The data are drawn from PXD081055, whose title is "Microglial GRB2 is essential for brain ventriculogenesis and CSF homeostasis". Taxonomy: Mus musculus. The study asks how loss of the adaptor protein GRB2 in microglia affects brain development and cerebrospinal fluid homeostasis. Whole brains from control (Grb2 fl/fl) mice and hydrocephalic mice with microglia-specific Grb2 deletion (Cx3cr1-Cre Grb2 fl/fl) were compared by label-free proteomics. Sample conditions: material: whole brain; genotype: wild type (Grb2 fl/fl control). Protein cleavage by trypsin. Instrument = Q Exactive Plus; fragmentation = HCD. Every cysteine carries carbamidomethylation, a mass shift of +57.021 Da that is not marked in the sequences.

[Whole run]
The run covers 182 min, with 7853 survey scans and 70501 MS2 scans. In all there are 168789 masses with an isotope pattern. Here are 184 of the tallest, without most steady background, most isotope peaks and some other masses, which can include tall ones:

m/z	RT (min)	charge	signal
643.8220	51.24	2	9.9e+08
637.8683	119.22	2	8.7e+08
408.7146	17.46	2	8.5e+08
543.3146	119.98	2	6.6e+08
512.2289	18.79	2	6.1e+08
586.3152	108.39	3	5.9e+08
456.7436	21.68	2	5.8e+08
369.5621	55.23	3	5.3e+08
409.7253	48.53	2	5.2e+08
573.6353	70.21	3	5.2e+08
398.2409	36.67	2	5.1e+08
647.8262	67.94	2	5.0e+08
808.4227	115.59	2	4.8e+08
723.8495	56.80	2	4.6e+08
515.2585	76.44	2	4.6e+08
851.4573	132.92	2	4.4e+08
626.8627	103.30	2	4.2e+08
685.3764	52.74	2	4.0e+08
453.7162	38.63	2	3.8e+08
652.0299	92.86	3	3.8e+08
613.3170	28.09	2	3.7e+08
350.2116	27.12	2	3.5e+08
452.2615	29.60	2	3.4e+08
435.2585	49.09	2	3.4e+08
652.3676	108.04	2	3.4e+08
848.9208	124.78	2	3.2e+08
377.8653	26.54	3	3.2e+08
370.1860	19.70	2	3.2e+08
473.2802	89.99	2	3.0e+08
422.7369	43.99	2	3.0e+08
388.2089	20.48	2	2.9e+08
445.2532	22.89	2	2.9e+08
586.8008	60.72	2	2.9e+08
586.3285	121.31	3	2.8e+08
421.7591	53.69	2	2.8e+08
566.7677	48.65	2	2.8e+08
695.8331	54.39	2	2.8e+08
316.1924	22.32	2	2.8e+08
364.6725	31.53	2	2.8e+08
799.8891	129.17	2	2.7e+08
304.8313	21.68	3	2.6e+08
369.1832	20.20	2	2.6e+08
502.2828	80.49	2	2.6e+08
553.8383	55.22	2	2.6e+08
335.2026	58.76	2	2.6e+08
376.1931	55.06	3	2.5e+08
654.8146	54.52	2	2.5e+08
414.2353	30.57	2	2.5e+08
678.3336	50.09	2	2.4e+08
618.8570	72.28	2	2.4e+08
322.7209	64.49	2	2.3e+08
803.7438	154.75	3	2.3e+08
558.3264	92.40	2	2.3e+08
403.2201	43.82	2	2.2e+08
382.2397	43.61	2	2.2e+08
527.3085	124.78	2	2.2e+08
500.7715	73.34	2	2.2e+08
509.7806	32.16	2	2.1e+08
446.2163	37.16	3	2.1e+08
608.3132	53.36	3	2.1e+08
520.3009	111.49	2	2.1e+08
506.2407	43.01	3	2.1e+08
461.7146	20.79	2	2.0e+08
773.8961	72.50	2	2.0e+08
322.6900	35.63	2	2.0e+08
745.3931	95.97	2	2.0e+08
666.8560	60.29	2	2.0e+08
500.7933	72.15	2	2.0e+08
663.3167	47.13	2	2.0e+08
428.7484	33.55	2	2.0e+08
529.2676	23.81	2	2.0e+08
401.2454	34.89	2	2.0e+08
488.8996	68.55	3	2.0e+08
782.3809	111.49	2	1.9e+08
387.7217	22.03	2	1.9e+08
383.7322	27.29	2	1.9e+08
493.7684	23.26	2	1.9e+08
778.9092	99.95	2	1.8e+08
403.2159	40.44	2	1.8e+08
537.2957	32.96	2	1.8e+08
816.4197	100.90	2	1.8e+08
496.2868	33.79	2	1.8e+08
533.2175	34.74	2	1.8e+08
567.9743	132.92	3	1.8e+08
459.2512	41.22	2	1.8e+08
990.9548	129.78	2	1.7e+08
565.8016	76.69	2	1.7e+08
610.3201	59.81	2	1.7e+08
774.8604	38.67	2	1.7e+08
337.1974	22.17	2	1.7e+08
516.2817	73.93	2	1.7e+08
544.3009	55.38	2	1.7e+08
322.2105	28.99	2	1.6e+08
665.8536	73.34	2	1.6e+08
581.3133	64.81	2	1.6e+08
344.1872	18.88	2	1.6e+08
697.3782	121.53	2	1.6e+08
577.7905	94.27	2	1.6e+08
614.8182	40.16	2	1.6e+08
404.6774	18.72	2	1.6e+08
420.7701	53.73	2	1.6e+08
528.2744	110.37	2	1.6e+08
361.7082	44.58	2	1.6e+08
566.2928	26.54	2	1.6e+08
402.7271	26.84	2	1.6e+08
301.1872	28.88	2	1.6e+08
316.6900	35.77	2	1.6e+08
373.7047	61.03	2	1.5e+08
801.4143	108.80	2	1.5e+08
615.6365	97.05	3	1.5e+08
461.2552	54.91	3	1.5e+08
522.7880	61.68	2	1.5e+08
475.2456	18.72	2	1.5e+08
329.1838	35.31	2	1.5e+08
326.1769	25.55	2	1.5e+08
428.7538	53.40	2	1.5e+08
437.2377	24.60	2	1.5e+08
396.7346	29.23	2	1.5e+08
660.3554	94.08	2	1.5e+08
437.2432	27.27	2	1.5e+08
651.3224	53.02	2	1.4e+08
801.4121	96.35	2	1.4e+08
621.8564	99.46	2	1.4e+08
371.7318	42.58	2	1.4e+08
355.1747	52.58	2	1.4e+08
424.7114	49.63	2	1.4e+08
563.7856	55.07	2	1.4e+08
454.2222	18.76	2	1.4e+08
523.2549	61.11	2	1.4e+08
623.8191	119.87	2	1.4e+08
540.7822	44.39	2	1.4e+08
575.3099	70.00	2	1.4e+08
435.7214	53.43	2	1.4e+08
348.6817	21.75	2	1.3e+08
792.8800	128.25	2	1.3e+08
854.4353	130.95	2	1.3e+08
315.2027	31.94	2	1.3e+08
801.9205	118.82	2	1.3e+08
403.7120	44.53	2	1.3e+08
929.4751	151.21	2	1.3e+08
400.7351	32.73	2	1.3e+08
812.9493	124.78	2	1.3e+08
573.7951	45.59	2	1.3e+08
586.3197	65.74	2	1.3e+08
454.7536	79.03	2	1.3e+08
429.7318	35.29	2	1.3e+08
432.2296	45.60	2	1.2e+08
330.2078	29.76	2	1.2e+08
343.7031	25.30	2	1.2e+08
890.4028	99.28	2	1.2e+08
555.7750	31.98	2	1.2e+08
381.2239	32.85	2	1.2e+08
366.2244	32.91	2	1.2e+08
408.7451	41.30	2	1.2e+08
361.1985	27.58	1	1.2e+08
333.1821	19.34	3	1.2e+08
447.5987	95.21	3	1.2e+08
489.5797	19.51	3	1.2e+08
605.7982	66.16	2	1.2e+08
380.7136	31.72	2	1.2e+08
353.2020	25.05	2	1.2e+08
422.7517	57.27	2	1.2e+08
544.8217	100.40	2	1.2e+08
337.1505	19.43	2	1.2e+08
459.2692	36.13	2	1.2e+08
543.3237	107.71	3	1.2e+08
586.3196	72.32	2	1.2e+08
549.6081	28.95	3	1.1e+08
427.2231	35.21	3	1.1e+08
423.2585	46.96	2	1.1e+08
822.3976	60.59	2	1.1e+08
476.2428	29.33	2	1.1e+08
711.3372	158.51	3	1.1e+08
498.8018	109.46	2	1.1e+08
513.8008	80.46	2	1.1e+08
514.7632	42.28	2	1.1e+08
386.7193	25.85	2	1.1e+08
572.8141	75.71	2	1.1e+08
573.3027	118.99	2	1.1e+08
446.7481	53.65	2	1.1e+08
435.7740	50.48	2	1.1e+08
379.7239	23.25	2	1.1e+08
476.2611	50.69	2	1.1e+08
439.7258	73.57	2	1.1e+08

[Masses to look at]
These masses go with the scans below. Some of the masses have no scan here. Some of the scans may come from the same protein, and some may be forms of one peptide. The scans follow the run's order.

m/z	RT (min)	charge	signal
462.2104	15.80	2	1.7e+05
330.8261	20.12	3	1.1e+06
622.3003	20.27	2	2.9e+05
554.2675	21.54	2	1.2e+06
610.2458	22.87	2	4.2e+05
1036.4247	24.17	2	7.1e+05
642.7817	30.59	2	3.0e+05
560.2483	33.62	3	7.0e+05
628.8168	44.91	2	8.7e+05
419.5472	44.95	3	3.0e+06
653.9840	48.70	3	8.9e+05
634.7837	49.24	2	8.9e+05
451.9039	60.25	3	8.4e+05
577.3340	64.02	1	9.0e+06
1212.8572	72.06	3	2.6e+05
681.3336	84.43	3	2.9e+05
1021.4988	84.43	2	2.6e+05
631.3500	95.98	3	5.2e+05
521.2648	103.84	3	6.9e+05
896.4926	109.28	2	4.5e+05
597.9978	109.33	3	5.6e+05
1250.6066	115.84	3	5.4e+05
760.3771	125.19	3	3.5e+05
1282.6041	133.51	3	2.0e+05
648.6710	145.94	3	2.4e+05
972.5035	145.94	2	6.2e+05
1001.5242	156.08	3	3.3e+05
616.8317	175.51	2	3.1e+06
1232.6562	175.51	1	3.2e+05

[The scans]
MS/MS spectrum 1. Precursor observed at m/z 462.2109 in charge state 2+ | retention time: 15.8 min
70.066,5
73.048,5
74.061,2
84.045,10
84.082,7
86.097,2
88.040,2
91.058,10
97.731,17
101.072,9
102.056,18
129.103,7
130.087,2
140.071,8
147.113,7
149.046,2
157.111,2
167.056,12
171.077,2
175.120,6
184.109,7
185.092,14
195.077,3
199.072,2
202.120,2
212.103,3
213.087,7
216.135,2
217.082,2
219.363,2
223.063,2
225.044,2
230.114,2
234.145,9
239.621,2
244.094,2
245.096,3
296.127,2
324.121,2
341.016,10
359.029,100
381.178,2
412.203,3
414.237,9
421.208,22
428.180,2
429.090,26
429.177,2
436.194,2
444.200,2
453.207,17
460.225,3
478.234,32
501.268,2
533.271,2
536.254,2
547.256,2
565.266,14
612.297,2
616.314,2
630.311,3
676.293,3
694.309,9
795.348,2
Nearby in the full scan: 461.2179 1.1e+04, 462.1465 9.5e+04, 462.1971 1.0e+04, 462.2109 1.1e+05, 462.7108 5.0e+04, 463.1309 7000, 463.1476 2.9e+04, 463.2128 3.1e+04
Peak labels: 147.113 y1+ +K; 234.145 y2+ +S; 381.178 y3+ +M(+15.99); 478.234 y4+ +P; 239.621 y4++; 565.266 y5+ +S; 694.309 y6+ +E; 230.114 b2+ +QT; 129.103 y1-H2O+; 130.087 y1-NH3+; 216.135 y2-H2O+; 414.237 y4-CH4SO+; 460.225 y4-H2O+; 501.268 y5-CH4SO+; 547.256 y5-H2O+; 630.311 y6-CH4SO+; 676.293 y6-H2O+; 212.103 b2-H2O+; 213.087 b2-NH3+; 428.180 b4-H2O+; 101.072 a1+; 202.120 a2+; 453.207 prec-H2O++; 70.066 immonium P; 74.061 immonium T; 84.045 immonium E-H2O; 84.082 immonium K-NH3; 102.056 immonium E
ID: QTESPM(+15.99)SK
Reliability: high
From: MAP7 domain-containing protein 2 (Map7d2, A2AG50)

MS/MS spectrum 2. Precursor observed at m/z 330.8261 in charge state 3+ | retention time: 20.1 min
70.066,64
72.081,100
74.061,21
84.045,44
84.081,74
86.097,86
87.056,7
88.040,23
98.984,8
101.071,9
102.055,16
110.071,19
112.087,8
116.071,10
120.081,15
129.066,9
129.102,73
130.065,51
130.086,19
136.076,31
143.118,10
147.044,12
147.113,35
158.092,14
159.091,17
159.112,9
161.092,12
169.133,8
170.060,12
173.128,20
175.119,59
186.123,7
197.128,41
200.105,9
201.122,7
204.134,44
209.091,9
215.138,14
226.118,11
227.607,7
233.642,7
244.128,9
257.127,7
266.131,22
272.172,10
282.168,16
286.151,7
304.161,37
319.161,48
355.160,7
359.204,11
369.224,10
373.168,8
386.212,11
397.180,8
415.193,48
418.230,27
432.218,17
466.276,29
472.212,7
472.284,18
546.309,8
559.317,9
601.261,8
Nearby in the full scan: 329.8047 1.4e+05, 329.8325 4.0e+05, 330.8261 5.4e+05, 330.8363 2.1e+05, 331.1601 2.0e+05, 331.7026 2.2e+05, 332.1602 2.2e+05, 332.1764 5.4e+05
Peak labels: 175.119 y1+ +R; 304.161 y2+ +E; 432.218 y3+ +Q; 244.128 b2+ +DK; 373.168 b3+ +E; 158.092 y1-NH3+; 286.151 y2-H2O+; 415.193 y3-NH3+; 601.261 y4-NH3+; 226.118 b2-H2O+; 355.160 b3-H2O+; 88.040 a1+; 84.045 immonium E-H2O; 84.081 immonium K-NH3; 101.071 immonium Q; 102.055 immonium E; 112.087 immonium R-NH3; 159.091 immonium W
ID: DKEWQER
Reliability: medium

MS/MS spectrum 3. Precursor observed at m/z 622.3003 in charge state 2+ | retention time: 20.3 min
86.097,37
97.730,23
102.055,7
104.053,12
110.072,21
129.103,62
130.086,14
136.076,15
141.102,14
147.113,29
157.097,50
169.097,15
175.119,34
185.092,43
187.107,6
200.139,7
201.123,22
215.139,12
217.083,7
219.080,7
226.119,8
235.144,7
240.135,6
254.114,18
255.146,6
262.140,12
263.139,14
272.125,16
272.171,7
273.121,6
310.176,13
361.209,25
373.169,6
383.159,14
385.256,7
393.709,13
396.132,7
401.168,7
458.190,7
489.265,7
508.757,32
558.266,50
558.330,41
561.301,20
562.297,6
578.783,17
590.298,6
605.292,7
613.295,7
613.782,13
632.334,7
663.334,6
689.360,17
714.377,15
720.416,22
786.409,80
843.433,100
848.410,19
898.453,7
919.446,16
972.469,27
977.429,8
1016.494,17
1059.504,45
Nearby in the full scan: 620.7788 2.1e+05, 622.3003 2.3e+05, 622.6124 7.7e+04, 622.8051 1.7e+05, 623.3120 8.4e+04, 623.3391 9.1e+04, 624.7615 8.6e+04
Peak labels: 175.119 y1+ +R; 272.171 y2+ +P; 561.301 y5+ +TTS; 632.334 y6+ +A; 689.360 y7+ +G; 786.409 y8+ +P; 393.709 y8++; 843.433 y9+ +G; 972.469 y10+ +E; 1059.504 y11+ +S; 578.783 y12++ +P; 185.092 b2+ +SP; 272.125 b3+ +S; 401.168 b4+ +E; 458.190 b5+ +G; 255.146 y2-NH3+; 254.114 b3-H2O+; 383.159 b4-H2O+; 157.097 a2+; 373.169 a4+; 613.295 prec-H2O++; 613.782 prec-NH3++; 217.083 SE internal; 226.119 PGA internal; 102.055 immonium E
ID: SPSEGPGATTSPR
Reliability: high
From: Adenomatous polyposis coli protein (Apc, Q61315)

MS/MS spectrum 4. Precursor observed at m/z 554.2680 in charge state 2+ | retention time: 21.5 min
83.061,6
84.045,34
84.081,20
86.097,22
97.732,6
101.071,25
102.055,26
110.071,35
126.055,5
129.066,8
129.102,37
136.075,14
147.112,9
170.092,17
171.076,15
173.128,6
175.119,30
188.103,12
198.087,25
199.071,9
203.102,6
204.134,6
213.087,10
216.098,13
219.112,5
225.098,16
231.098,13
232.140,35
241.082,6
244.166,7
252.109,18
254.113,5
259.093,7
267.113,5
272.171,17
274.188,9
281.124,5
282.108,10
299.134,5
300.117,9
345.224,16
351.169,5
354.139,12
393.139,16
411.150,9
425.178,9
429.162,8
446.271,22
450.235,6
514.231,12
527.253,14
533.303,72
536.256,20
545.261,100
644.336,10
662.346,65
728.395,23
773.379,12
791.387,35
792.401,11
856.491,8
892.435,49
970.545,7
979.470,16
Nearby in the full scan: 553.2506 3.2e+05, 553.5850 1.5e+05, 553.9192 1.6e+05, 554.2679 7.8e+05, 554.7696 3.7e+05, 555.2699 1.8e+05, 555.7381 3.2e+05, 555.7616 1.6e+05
Peak labels: 175.119 y1+ +R; 232.140 y2+ +G; 345.224 y3+ +I; 446.271 y4+ +T; 533.303 y5+ +S; 662.346 y6+ +E; 791.387 y7+ +E; 892.435 y8+ +T; 979.470 y9+ +S; 216.098 b2+ +QS; 644.336 y6-H2O+; 773.379 y7-H2O+; 198.087 b2-H2O+; 199.071 b2-NH3+; 299.134 b3-H2O+; 300.117 b3-NH3+; 429.162 b4-NH3+; 101.071 a1+; 188.103 a2+; 545.261 prec-H2O++; 203.102 TE-CO internal; 213.087 TE-H2O internal; 231.098 TE internal; 241.082 EE-H2O internal; 259.093 EE internal; 84.045 immonium E-H2O; 86.097 immonium L/I; 102.055 immonium E
ID: QSTEESTIGR
Reliability: high
From: Zinc transporter ZIP10 (Slc39a10, Q6P5F6)

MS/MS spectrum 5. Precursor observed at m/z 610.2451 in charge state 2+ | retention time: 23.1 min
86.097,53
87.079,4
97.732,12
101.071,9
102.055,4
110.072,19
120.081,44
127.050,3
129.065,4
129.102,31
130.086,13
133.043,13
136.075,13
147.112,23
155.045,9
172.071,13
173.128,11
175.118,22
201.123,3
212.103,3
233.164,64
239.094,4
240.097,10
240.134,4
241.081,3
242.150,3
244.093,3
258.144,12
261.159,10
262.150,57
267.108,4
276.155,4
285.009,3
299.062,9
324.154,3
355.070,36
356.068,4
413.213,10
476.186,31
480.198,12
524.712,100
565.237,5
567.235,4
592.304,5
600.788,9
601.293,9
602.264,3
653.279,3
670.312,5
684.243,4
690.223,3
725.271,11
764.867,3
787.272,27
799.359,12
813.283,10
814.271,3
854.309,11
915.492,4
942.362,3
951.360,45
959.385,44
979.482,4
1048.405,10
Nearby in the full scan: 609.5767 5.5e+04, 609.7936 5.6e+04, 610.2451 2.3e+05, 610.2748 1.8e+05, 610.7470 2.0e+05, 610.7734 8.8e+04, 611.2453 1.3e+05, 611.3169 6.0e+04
Peak labels: 175.118 y1+ +R; 262.150 y2+ +S; 565.237 y5+ +GMD; 725.271 y6+ +C; 854.309 y7+ +E; 951.360 y8+ +P; 476.186 y8++; 1048.405 y9+ +P; 524.712 y9++; 172.071 b2+ +GN; 155.045 b2-NH3+; 324.154 PPE internal; 690.223 PECGMD internal; 102.055 immonium E; 133.043 immonium C(cam)
ID: GNPPECGMDSR
Reliability: high
From: Microtubule-associated protein (Map4, E9PZ43)
Likely also present: FICEQEHEK (2+, m/z 610.27): 147.112 y1+; 261.159 b2+; 276.155 y2+; 413.213 y3+; 670.312 y5+; 799.359 y6+; 959.385 y7+

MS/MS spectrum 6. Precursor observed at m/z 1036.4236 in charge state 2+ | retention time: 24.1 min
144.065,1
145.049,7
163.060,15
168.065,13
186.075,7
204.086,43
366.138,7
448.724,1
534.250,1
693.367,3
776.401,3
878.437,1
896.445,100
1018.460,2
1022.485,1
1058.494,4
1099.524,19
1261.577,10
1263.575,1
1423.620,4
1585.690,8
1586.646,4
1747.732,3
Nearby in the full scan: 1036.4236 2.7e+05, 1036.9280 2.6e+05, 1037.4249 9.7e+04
Peak labels: -
ID: unknown

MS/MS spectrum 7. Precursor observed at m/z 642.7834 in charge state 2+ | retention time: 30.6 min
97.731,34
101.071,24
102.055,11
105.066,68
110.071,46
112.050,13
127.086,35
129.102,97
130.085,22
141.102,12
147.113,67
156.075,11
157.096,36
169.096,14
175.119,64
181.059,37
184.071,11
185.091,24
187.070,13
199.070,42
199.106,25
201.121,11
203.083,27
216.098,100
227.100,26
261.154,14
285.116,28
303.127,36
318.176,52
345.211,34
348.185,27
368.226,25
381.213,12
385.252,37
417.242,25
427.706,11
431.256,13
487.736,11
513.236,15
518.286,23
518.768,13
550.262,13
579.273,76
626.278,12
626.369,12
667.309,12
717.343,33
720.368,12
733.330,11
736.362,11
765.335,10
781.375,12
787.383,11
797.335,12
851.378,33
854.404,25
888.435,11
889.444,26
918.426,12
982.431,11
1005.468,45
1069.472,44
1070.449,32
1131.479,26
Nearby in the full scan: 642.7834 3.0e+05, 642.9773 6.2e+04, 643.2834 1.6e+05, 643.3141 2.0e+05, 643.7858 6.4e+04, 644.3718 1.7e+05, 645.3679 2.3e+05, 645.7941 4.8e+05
Peak labels: 147.113 y1+ +K; 261.154 y2+ +N; 348.185 y3+ +S; 518.286 y5+ +GL; 736.362 y7+ +AM(+15.99); 851.378 y8+ +D; 982.431 y9+ +M; 1069.472 y10+ +S; 216.098 b2+ +SQ; 303.127 b3+ +S; 129.102 y1-H2O+; 130.085 y1-NH3+; 918.426 y9-CH4SO+; 1005.468 y10-CH4SO+; 199.070 b2-NH3+; 285.116 b3-H2O+; 101.071 immonium Q
ID: SQSMDAM(+15.99)GLSNK
Reliability: fairly high
From: Rap1 GTPase-activating protein 1 (Rap1gap, A2ALS5)

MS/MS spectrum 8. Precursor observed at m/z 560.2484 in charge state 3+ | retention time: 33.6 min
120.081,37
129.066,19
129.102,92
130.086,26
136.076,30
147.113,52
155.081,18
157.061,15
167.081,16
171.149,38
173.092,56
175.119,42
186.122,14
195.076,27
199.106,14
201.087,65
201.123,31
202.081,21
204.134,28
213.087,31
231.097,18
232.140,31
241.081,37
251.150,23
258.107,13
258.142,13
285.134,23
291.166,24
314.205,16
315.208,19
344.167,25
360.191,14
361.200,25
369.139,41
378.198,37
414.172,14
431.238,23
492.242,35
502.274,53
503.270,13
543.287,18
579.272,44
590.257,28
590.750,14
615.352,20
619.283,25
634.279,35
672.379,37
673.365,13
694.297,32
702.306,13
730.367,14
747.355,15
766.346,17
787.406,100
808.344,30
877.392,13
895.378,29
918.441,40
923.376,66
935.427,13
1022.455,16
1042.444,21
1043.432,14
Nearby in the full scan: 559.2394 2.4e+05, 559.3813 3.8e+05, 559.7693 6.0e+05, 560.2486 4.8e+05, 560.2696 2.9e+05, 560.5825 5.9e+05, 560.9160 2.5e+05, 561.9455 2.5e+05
Peak labels: 147.113 y1+ +K; 204.134 y2+ +G; 291.166 y3+ +S; 378.198 y4+ +S; 492.242 y5+ +N; 579.272 y6+ +S; 694.297 y7+ +D; 808.344 y8+ +N; 895.378 y9+ +S; 1042.444 y10+ +F; 590.257 y11++ +H; 129.102 y1-H2O+; 130.086 y1-NH3+; 186.122 y2-H2O+; 360.191 y4-H2O+; 702.306 y13-NH3++; 241.081 b2-H2O+; 369.139 b3-H2O+; 619.283 b5-H2O+; 766.346 b6-H2O+; 231.097 a2+; 120.081 immonium F
ID: EEQIHFSNDSNSSGK
Reliability: high
From: Microtubule-associated protein (Map4, E9PZ43)

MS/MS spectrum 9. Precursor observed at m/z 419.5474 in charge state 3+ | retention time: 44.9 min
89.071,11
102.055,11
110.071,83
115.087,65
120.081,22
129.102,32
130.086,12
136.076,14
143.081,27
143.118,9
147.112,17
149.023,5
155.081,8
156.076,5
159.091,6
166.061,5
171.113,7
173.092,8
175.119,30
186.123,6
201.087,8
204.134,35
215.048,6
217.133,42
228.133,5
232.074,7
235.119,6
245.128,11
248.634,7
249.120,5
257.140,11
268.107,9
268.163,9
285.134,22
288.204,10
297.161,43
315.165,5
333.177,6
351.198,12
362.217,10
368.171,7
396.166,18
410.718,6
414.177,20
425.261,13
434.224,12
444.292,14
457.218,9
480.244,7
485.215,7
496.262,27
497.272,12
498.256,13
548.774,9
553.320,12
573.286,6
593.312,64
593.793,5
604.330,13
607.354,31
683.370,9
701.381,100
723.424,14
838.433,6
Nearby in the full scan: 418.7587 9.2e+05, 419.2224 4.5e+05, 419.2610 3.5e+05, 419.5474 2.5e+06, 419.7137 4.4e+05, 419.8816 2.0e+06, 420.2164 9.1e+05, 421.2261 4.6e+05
Peak labels: 147.112 y1+ +K; 204.134 y2+ +G; 333.177 y3+ +E; 434.224 y4+ +T; 604.330 y6+ +GL; 701.381 y7+ +P; 351.198 y7++; 838.433 y8+ +H; 143.081 b2+ +AA; 129.102 y1-H2O+; 130.086 y1-NH3+; 186.123 y2-H2O+; 315.165 y3-H2O+; 683.370 y7-H2O+; 410.718 y8-H2O++; 548.774 y10-H2O++; 115.087 a2+; 143.118 GL-CO internal; 155.081 PG internal; 171.113 GL internal; 173.092 AE-CO internal; 201.087 AE internal; 235.119 HP internal; 257.140 FH-CO internal; 268.163 PGL internal; 285.134 FH internal; 396.166 EFH-H2O internal; 414.177 EFH internal; 485.215 AEFH internal; 498.256 PGLTE internal; 102.055 immonium E; 110.071 immonium H; 120.081 immonium F
ID: AAEFHPGLTEGK
Reliability: high
From: Microtubule-associated protein (Map4, E9PZ43)

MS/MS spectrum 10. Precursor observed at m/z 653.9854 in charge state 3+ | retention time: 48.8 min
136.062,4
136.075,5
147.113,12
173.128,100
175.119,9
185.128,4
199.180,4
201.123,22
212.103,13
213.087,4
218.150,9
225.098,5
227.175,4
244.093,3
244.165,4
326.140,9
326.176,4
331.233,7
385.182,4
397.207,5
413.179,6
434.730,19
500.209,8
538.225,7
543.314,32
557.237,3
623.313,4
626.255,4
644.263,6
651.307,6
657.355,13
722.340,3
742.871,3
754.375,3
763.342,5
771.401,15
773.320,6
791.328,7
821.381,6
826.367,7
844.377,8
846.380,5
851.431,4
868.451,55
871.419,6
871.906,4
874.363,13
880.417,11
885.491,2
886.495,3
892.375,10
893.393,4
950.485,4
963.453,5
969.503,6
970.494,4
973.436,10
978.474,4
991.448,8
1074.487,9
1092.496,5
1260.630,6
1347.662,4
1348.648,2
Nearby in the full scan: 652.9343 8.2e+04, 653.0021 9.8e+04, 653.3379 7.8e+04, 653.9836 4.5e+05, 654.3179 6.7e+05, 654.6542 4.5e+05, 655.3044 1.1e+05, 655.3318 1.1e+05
Peak labels: 147.113 y1+ +K; 218.150 y2+ +A; 331.233 y3+ +L; 543.314 y5+ +PD; 657.355 y6+ +N; 771.401 y7+ +N; 868.451 y8+ +P; 434.730 y8++; 969.503 y9+ +T; 1260.630 y12+ +GSF; 1347.662 y13+ +S; 880.417 y17++; 201.123 b2+ +TV; 844.377 b9+; 991.448 b10+ +F; 1092.496 b11+ +T; 871.906 b17++; 754.375 y7-NH3+; 851.431 y8-NH3+; 871.419 y17-H2O++; 826.367 b9-H2O+; 973.436 b10-H2O+; 1074.487 b11-H2O+; 173.128 a2+; 963.453 a10+; 185.128 LA internal; 212.103 PN internal; 213.087 PD internal; 225.098 SH internal; 397.207 PDLA internal; 413.179 STSH internal; 538.225 PNNPD internal; 651.307 PNNPDL internal
ID: TVSTSHSGSFTPNNPDLAK
Reliability: high
From: Rap1 GTPase-activating protein 1 (Rap1gap, A2ALS5)

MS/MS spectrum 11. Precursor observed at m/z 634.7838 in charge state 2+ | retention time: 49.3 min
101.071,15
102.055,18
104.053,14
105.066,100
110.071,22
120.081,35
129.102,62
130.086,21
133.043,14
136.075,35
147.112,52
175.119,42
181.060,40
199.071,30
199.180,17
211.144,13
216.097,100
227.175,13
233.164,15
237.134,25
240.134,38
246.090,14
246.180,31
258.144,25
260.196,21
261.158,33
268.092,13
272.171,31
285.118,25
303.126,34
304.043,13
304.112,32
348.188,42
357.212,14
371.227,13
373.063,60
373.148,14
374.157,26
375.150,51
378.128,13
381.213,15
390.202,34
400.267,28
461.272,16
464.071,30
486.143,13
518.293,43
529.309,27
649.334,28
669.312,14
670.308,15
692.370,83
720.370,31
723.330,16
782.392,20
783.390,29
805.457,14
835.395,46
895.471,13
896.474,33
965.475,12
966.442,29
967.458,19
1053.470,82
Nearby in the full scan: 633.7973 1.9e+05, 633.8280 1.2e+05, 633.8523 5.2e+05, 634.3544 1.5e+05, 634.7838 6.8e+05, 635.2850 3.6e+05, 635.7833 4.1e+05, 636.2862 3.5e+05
Against scan 7, the neutral mass is about 16.00 Da lighter. Recurring here: scan 7's b2+, b3+, y1+, y2+, y3+ and y5+. Moved by the same mass: scan 7's y7+ to 720.370, y8+ to 835.395, y9+ to 966.442, y10+ to 1053.470.
Peak labels: 147.112 y1+ +K; 261.158 y2+ +N; 348.188 y3+ +S; 461.272 y4+ +L; 518.293 y5+ +G; 649.334 y6+ +M; 720.370 y7+ +A; 835.395 y8+ +D; 966.442 y9+ +M; 1053.470 y10+ +S; 216.097 b2+ +SQ; 303.126 b3+ +S; 129.102 y1-H2O+; 130.086 y1-NH3+; 199.071 b2-NH3+; 285.118 b3-H2O+; 240.134 GLS-H2O internal; 258.144 GLS internal; 101.071 immonium Q; 104.053 immonium M
ID: SQSMDAMGLSNK
Reliability: high
From: Rap1 GTPase-activating protein 1 (Rap1gap, A2ALS5)

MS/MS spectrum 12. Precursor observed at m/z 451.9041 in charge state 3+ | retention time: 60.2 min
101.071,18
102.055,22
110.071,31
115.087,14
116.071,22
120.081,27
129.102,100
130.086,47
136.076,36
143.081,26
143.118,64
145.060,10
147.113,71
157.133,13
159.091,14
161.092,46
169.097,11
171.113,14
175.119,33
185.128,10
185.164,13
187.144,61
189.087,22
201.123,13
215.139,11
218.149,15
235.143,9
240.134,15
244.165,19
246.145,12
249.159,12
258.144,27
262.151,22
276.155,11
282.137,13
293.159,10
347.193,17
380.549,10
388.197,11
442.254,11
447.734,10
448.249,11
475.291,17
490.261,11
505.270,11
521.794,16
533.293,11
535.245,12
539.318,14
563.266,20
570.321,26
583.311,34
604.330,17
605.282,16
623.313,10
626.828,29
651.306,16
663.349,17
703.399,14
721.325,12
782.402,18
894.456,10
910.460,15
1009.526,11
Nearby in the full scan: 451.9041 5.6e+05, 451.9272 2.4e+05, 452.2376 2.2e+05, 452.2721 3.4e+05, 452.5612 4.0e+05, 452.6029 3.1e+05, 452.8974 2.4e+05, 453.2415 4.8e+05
Peak labels: -
ID: unidentified

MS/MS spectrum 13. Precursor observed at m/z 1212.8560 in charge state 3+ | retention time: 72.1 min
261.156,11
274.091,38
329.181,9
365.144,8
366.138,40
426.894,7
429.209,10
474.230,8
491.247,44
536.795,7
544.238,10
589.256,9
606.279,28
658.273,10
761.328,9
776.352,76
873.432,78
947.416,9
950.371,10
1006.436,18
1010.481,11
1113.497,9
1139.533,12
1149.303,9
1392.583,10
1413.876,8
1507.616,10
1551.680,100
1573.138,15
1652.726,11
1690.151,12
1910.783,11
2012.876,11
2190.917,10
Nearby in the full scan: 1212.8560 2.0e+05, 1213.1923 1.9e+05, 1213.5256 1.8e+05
Peak labels: 261.156 y2+ +NK; 491.247 y4+ +TE; 873.432 y8+; 1010.481 y9+ +H; 1139.533 y10+ +E; 1551.680 y14+; 776.352 y14++; 1652.726 y15+ +T; 1006.436 y18++ +TEE; 1113.497 y20++ +N(+0.98)V; 1392.583 y25++; 1573.138 y28++ +NCS; 329.181 b3+ +QIS; 606.279 b5+ +YN; 947.416 y17-NH3++; 474.230 b4-H2O+; 589.256 b5-NH3+; 950.371 b8-H2O+; 1507.616 b27-NH3++; 365.144 SYN internal
ID: QISYNCSDLDQSN(+0.98)VTEETPEGEEHPVADTENK
Reliability: very low
Other candidates: QISYNCSDLDQSNVTEETPEGEEHPVADTENK selected as M+1 - very low; QISYN(+0.98)CSDLDQSNVTEETPEGEEHPVADTENK - very low; QISYNCSDLDQ(+0.98)SNVTEETPEGEEHPVADTENK - very low
From: SERPINE1 mRNA-binding protein 1 (Serbp1, Q9CY58)

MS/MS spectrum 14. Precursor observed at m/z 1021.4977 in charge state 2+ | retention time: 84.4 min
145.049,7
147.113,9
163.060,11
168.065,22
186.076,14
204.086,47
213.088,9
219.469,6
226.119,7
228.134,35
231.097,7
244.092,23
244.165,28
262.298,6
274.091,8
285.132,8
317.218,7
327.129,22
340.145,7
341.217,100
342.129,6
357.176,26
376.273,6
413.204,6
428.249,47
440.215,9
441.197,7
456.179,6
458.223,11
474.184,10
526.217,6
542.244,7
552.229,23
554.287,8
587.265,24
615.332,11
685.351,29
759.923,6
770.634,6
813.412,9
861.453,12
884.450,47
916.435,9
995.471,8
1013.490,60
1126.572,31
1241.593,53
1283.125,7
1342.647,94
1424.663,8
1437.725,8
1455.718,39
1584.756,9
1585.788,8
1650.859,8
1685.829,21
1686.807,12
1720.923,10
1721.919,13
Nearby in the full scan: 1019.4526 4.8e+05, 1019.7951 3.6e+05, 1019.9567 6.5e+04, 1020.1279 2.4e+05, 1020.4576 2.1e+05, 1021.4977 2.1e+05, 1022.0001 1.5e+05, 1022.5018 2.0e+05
Peak labels: 147.113 y1+ +K; 244.165 y2+ +P; 341.217 y3+ +P; 428.249 y4+ +S; 685.351 y6+ +QE; 813.412 y7+ +Q; 884.450 y8+ +A; 1013.490 y9+ +E; 1126.572 y10+ +L; 1241.593 y11+ +D; 1342.647 y12+ +T; 1455.718 y13+ +L; 1584.756 y14+ +E; 1685.829 y15+ +T; 228.134 b2+ +LN; 357.176 b3+ +E; 458.223 b4+ +T; 587.265 b5+ +E; 995.471 y9-H2O+; 1437.725 y13-H2O+; 440.215 b4-H2O+; 441.197 b4-NH3+; 213.088 ET-H2O internal; 231.097 ET internal; 244.092 NE internal; 474.184 NETE internal
ID: LNETELTDLEAQQESPPK
Reliability: high
From: Zinc transporter ZIP10 (Slc39a10, Q6P5F6)

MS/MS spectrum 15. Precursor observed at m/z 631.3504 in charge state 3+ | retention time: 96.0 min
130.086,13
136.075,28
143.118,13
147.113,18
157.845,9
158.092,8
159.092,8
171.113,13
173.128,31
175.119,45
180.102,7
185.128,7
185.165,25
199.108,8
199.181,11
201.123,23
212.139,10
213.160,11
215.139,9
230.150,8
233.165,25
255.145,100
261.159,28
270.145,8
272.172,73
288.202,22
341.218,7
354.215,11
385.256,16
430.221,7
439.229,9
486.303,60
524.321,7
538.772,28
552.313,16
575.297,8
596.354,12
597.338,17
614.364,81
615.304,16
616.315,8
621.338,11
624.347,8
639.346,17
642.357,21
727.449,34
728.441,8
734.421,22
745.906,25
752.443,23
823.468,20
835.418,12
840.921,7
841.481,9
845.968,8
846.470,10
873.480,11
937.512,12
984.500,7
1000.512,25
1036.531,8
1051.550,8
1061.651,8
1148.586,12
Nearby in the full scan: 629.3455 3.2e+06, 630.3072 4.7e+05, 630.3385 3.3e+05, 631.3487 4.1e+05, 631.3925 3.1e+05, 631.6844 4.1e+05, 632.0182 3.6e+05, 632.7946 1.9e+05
Peak labels: 175.119 y1+ +R; 272.172 y2+ +P; 385.256 y3+ +L; 486.303 y4+ +T; 614.364 y5+ +Q; 727.449 y6+ +L; 841.481 y7+ +N; 846.470 y15++; 201.123 b2+ +SL; 439.229 b4+ +TH; 552.313 b5+ +L; 639.346 b6+ +S; 823.468 b8+ +LA; 937.512 b9+ +N; 1051.550 b10+ +N; 158.092 y1-NH3+; 255.145 y2-NH3+; 596.354 y5-H2O+; 597.338 y5-NH3+; 621.338 b6-H2O+; 734.421 b7-H2O+; 173.128 a2+; 524.321 a5+; 185.128 LA internal; 215.139 LT internal
ID: SLTHLSLANNNLQTLPR
Reliability: high
From: Leucine-rich repeat LGI family member 3 (Lgi3, Q8K406)

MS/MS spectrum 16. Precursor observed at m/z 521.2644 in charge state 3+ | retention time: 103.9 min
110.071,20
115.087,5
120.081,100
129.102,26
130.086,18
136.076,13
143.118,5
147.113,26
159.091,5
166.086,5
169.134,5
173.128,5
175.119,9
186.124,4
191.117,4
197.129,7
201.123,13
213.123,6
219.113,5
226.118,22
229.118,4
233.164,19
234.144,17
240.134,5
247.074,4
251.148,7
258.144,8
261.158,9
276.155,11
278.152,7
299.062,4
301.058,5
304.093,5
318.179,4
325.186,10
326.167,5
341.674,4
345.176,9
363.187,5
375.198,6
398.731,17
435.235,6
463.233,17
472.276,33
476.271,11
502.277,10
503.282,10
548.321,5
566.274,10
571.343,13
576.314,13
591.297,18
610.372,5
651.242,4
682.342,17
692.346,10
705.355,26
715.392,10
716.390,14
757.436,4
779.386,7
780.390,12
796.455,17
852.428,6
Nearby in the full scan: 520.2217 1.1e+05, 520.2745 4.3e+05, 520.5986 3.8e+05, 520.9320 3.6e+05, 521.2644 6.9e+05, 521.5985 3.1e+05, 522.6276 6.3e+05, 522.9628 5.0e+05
Peak labels: 147.113 y1+ +K; 234.144 y2+ +S; 363.187 y3+ +E; 476.271 y4+ +L; 591.297 y5+ +D; 692.346 y6+ +T; 129.102 y1-H2O+; 130.086 y1-NH3+; 345.176 y3-H2O+; 326.167 b3-H2O+; 463.233 b4-H2O+; 576.314 b5-H2O+; 705.355 b6-H2O+; 852.428 b7-H2O+; 201.123 DL-CO internal; 229.118 DL internal; 251.148 LH internal; 110.071 immonium H; 120.081 immonium F
ID: ETLHLEFTDLESK
Reliability: high
From: Autophagy-related protein 2 homolog B (Atg2b, Q80XK6)

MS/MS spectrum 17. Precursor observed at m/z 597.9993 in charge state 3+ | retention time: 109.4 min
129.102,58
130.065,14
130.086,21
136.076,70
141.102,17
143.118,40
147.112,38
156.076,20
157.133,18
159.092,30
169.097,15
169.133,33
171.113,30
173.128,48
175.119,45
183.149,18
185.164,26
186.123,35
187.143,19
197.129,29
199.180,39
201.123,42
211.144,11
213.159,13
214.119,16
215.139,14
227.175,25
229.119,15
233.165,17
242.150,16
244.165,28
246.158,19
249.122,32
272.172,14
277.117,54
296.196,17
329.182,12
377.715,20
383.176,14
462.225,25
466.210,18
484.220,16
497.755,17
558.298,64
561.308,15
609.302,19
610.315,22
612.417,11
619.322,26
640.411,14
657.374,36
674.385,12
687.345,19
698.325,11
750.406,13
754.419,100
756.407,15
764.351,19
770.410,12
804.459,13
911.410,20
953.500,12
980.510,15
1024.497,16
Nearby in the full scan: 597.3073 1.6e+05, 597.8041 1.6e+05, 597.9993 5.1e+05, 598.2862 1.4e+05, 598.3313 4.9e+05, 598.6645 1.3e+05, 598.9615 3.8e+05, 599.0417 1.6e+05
Peak labels: 175.119 y1+ +R; 272.172 y2+ +P; 558.298 y5+ +SQA; 657.374 y6+ +V; 754.419 y7+ +P; 377.715 y7++; 619.322 y12++; 227.175 b2+ +LL; 610.315 y12-H2O++; 296.196 b3-H2O+; 199.180 a2+; 329.182 SLQ internal; 383.176 PPGM internal; 484.220 PPGMT internal
ID: LLSLQPPGMTPVSQAPR
Reliability: fairly high
From: Coronin-7 (Coro7, Q9D2V7)

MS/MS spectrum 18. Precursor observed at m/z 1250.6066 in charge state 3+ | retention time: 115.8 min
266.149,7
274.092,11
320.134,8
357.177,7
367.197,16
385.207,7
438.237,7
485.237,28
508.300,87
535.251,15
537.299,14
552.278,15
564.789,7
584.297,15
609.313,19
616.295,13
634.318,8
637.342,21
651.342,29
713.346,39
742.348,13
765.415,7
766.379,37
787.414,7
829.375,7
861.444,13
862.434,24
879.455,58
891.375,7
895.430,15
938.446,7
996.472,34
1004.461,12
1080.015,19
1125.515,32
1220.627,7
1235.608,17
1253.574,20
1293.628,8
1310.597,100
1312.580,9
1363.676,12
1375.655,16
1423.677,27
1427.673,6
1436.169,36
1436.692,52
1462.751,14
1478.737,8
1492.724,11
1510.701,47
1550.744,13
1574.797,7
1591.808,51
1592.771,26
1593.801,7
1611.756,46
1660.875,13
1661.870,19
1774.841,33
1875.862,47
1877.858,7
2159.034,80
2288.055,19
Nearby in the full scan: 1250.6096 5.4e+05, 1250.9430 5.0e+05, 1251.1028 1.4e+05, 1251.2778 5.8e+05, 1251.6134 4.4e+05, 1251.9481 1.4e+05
Peak labels: 508.300 y4+; 637.342 y5+ +E; 895.430 y7+ +EE; 996.472 y8+ +T; 1125.515 y9+ +E; 1253.574 y10+ +Q; 1310.597 y11+ +G; 1423.677 y12+ +L; 1510.701 y13+ +S; 1611.756 y14+ +T; 1774.841 y15+ +Y; 1875.862 y16+ +T; 938.446 y16++; 2159.034 y19+ +PSV; 1080.015 y19++; 2288.055 y20+ +E; 1293.628 y23++ +AQV; 1436.169 y26++ +PST; 1492.724 y27++ +L; 552.278 b6+; 651.342 b7+ +V; 766.379 b8+ +D; 879.455 b9+ +L; 1235.608 b13+; 1363.676 b14+ +Q; 1462.751 b15+ +V; 1591.808 b16+ +E; 1427.673 y26-NH3++; 535.251 b6-NH3+; 634.318 b7-NH3+; 861.444 b9-H2O+; 862.434 b9-NH3+; 1574.797 b16-NH3+; 357.177 QVE internal; 385.207 PSVT internal; 438.237 PSGPV internal; 485.237 PSTAQ internal; 537.299 PSGPVV internal
ID: NPSGPVVDLPSTAQVEPSVTYTSLGQETEEEPHVR
Reliability: high
From: Solute carrier family 35 member F1 (Slc35f1, Q8BGK5)

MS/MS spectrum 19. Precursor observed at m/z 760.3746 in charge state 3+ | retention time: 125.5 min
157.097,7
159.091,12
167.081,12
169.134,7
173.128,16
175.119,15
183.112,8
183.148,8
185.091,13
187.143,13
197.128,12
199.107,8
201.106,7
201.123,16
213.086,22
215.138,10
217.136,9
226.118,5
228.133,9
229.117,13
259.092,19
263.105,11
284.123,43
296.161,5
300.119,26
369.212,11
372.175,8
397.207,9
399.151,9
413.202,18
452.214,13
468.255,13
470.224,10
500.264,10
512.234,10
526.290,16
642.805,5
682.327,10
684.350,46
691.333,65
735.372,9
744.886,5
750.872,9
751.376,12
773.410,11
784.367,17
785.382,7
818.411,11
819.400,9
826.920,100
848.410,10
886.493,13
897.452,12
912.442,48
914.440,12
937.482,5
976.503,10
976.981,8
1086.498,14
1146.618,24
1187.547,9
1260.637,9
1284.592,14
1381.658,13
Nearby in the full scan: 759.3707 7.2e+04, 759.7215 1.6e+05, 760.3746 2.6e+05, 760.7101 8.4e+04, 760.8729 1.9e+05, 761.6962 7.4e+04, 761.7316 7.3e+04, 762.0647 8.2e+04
Peak labels: 175.119 y1+ +R; 500.264 y4+ +PMP; 684.350 y6+ +PS; 912.442 y8+ +PM; 1086.498 y10+ +SS; 1187.547 y11+ +T; 1284.592 y12+ +P; 642.805 y12++; 1381.658 y13+ +P; 691.333 y13++; 259.092 b2+ +EE; 372.175 b3+ +L; 784.367 b7+; 897.452 b8+ +L; 682.327 y13-H2O++; 976.503 b9-H2O+; 296.161 PPT internal; 300.119 PSD internal; 413.202 LPSD internal; 470.224 PPTSS internal
ID: EELPSDLLPPTSSPMPSPMPR selected as M+1
Reliability: high
From: Microtubule-associated protein (Map4, E9PZ43)

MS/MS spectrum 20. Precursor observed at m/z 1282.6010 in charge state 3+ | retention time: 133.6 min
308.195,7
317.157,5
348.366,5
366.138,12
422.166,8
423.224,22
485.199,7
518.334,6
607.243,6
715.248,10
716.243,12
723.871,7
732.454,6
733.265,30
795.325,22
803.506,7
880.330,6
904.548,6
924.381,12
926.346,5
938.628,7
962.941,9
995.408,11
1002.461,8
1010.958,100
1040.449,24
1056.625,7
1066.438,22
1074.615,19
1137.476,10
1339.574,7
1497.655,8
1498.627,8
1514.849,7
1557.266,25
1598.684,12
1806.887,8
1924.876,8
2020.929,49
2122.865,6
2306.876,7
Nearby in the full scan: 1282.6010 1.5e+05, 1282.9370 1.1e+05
Peak labels: 422.166 y3+ +CDK; 607.243 y5+ +NA; 795.325 y7+ +ST; 924.381 y8+ +E; 995.408 y9+ +A; 1066.438 y10+ +A; 1137.476 y11+ +A; 1339.574 y13+ +TT; 1497.655 y15+ +GT; 1598.684 y16+ +T; 2020.929 y20+; 1010.958 y20++; 733.265 b7+; 1040.449 b10+ +PPL; 1002.461 y20-NH3++; 715.248 b7-H2O+; 716.243 b7-NH3+; 1806.887 b18-H2O+; 308.195 PPL internal; 423.224 PPLD internal; 518.334 PPLPL internal
ID: DGESENTPPLPLTLATSTPPLDTGTTTAAAESTNACDK selected as M+1
Reliability: fairly high
From: MAP7 domain-containing protein 2 (Map7d2, A2AG50)

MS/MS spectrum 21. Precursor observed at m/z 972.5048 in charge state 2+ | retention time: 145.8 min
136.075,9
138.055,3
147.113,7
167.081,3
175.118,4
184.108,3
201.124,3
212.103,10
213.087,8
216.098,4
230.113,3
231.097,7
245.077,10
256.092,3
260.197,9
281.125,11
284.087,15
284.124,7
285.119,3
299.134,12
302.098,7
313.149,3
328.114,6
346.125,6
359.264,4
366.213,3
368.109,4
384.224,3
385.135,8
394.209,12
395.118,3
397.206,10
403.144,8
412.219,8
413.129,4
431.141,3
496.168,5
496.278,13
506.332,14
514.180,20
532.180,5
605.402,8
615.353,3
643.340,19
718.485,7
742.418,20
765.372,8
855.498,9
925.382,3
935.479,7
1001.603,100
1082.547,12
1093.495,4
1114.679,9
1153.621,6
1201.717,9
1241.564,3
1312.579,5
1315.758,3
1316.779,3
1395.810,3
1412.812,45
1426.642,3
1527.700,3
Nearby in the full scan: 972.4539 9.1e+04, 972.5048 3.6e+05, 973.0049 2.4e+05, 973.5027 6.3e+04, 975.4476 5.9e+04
Peak labels: 147.113 y1+ +K; 260.197 y2+ +I; 359.264 y3+ +V; 506.332 y4+ +F; 605.402 y5+ +V; 718.485 y6+ +I; 1001.603 y9+ +PAD; 1114.679 y10+ +I; 1201.717 y11+ +S; 1315.758 y12+ +N; 1412.812 y13+ +P; 302.098 b3+ +EGD; 431.141 b4+ +E; 284.087 b3-H2O+; 413.129 b4-H2O+; 514.180 b5-H2O+; 925.382 b9-H2O+; 403.144 a4+; 184.108 PN-CO internal; 201.124 SI internal; 212.103 PN internal; 213.087 ET-H2O internal; 231.097 ET internal; 245.077 DE internal; 281.125 PNS-H2O internal; 284.124 PAD internal; 299.134 PNS internal; 313.149 TPN internal; 328.114 DET-H2O internal; 346.125 DET internal; 397.206 IPAD internal; 412.219 PNSI internal; 496.278 PADIV internal; 643.340 PADIVF internal
ID: EGDETPNSIPADIVFVIK
Reliability: high
From: DnaJ homolog subfamily B member 4 (Dnajb4, Q9D832)

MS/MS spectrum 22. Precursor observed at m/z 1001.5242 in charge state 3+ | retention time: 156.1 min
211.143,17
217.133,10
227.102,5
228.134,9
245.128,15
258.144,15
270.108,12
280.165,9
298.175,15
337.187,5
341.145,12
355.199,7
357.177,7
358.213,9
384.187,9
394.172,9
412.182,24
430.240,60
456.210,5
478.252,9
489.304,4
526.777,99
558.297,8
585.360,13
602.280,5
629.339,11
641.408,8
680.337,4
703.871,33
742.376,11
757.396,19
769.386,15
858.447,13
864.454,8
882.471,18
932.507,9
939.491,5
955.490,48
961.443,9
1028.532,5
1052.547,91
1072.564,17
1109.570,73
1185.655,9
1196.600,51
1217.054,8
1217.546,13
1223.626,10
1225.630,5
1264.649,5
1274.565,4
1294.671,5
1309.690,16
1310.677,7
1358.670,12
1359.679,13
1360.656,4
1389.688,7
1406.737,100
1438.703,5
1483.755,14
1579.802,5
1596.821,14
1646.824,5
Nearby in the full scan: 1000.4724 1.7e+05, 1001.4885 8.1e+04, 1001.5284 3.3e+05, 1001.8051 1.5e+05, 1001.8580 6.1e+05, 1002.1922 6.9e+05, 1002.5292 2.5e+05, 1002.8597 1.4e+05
Peak labels: 430.240 y4+; 558.297 y5+ +Q; 629.339 y6+ +A; 757.396 y8+ +GA; 858.447 y9+ +T; 955.490 y10+ +P; 478.252 y10++; 1052.547 y11+ +P; 526.777 y11++; 1109.570 y12+ +G; 1196.600 y13+ +S; 1309.690 y14+ +L; 1406.737 y15+ +P; 703.871 y15++; 270.108 b3+ +GPD; 341.145 b4+ +A; 412.182 b5+ +A; 769.386 b8+ +PFL; 882.471 b9+ +L; 939.491 b10+ +G; 1483.755 b15+; 1596.821 b16+ +L; 394.172 b5-H2O+; 864.454 b9-H2O+; 1579.802 b16-NH3+; 384.187 a5+; 211.143 LP internal; 217.133 PF-CO internal; 245.128 PF internal; 258.144 GLS internal; 280.165 PLS-H2O internal; 298.175 PLS internal; 355.199 PLSG internal; 357.177 NEL internal; 358.213 PFL internal
ID: GPDAAPFLLGLSTNELPLSGPPTGAAQPSAR
Reliability: high
From: Iron-sulfur cluster assembly factor IBA57, mitochondrial (Iba57, Q8CAK1)

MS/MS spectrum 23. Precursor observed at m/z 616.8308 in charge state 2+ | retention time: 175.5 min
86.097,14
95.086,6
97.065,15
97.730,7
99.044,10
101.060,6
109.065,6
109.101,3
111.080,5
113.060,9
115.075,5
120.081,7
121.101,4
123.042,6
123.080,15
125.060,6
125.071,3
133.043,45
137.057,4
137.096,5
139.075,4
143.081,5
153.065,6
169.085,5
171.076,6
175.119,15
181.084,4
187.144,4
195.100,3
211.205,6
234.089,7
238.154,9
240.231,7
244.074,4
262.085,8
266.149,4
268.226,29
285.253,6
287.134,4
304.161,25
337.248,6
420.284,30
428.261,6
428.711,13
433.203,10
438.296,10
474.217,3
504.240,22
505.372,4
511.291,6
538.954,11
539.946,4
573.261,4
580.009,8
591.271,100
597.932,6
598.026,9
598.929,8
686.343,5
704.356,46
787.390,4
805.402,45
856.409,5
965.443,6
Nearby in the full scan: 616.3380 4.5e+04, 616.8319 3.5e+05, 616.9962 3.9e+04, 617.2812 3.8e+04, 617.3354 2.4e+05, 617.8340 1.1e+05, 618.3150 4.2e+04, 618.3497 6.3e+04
Peak labels: 175.119 y1+ +R; 304.161 y2+ +E; 433.203 y3+ +E; 504.240 y4+ +A; 591.271 y5+ +S; 704.356 y6+ +L; 805.402 y7+ +T; 268.226 b1+ +(+210.20)-G; 428.261 b2+ +C; 287.134 y2-NH3+; 573.261 y5-H2O+; 686.343 y6-H2O+; 787.390 y7-H2O+; 474.217 y8-H2O++; 511.291 b3-H2O+; 240.231 a1+; 234.089 CT-CO internal; 244.074 CT-H2O internal; 262.085 CT internal; 86.097 immonium L/I; 133.043 immonium C(cam)
ID: (+210.20)-GCTLSAEER
Reliability: fairly high
From: Guanine nucleotide-binding protein G(o) subunit alpha (Gnao1, P18872)

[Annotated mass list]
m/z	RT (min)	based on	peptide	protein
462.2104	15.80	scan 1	QTESPM(+15.99)SK	Map7d2
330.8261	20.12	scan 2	DKEWQER (uncertain)	-
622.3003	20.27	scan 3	SPSEGPGATTSPR	Apc
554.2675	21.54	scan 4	QSTEESTIGR	Slc39a10
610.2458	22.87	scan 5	GNPPECGMDSR	Map4
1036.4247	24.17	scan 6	no label	-
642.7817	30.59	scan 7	SQSMDAM(+15.99)GLSNK	Rap1gap
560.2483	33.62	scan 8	EEQIHFSNDSNSSGK	Map4
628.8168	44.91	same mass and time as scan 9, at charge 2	AAEFHPGLTEGK	Map4
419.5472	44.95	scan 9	AAEFHPGLTEGK	Map4
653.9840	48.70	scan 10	TVSTSHSGSFTPNNPDLAK	Rap1gap
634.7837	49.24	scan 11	SQSMDAMGLSNK	Rap1gap
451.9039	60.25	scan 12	no label	-
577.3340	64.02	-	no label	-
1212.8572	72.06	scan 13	QISYNCSDLDQSN(+0.98)VTEETPEGEEHPVADTENK (modification uncertain)	Serbp1
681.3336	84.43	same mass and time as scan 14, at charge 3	LNETELTDLEAQQESPPK	Slc39a10
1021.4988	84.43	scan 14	LNETELTDLEAQQESPPK	Slc39a10
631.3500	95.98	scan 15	SLTHLSLANNNLQTLPR	Lgi3
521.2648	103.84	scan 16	ETLHLEFTDLESK	Atg2b
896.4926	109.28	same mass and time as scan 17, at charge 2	LLSLQPPGMTPVSQAPR	Coro7
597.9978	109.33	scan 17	LLSLQPPGMTPVSQAPR	Coro7
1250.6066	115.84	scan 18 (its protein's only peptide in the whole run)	NPSGPVVDLPSTAQVEPSVTYTSLGQETEEEPHVR	Slc35f1 (rests on one peptide)
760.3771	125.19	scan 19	EELPSDLLPPTSSPMPSPMPR selected as M+1	Map4
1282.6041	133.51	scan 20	DGESENTPPLPLTLATSTPPLDTGTTTAAAESTNACDK selected as M+1	Map7d2
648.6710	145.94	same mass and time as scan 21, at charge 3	EGDETPNSIPADIVFVIK	Dnajb4
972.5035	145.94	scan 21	EGDETPNSIPADIVFVIK	Dnajb4
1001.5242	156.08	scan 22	GPDAAPFLLGLSTNELPLSGPPTGAAQPSAR	Iba57
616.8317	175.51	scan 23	(+210.20)-GCTLSAEER	Gnao1
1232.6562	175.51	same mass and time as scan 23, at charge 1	(+210.20)-GCTLSAEER	Gnao1

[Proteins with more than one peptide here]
- Scans 1 and 20: 2 peptides of MAP7 domain-containing protein 2 (Map7d2, A2AG50). These scans cover residues 181-218 and 229-236 of its 781 residues.
- Scans 4 and 14: 2 peptides of Zinc transporter ZIP10 (Slc39a10, Q6P5F6). These scans cover residues 536-545 and 579-596 of its 833 residues.
- Scans 5, 8, 9 and 19: 4 peptides of Microtubule-associated protein (Map4, E9PZ43). These scans cover residues 25-35, 130-141, 322-342 and 393-407 of its 933 residues.
- Scans 7, 10 and 11: 2 peptides of Rap1 GTPase-activating protein 1 (Rap1gap, A2ALS5). These scans cover residues 439-450 and 454-472 of its 663 residues.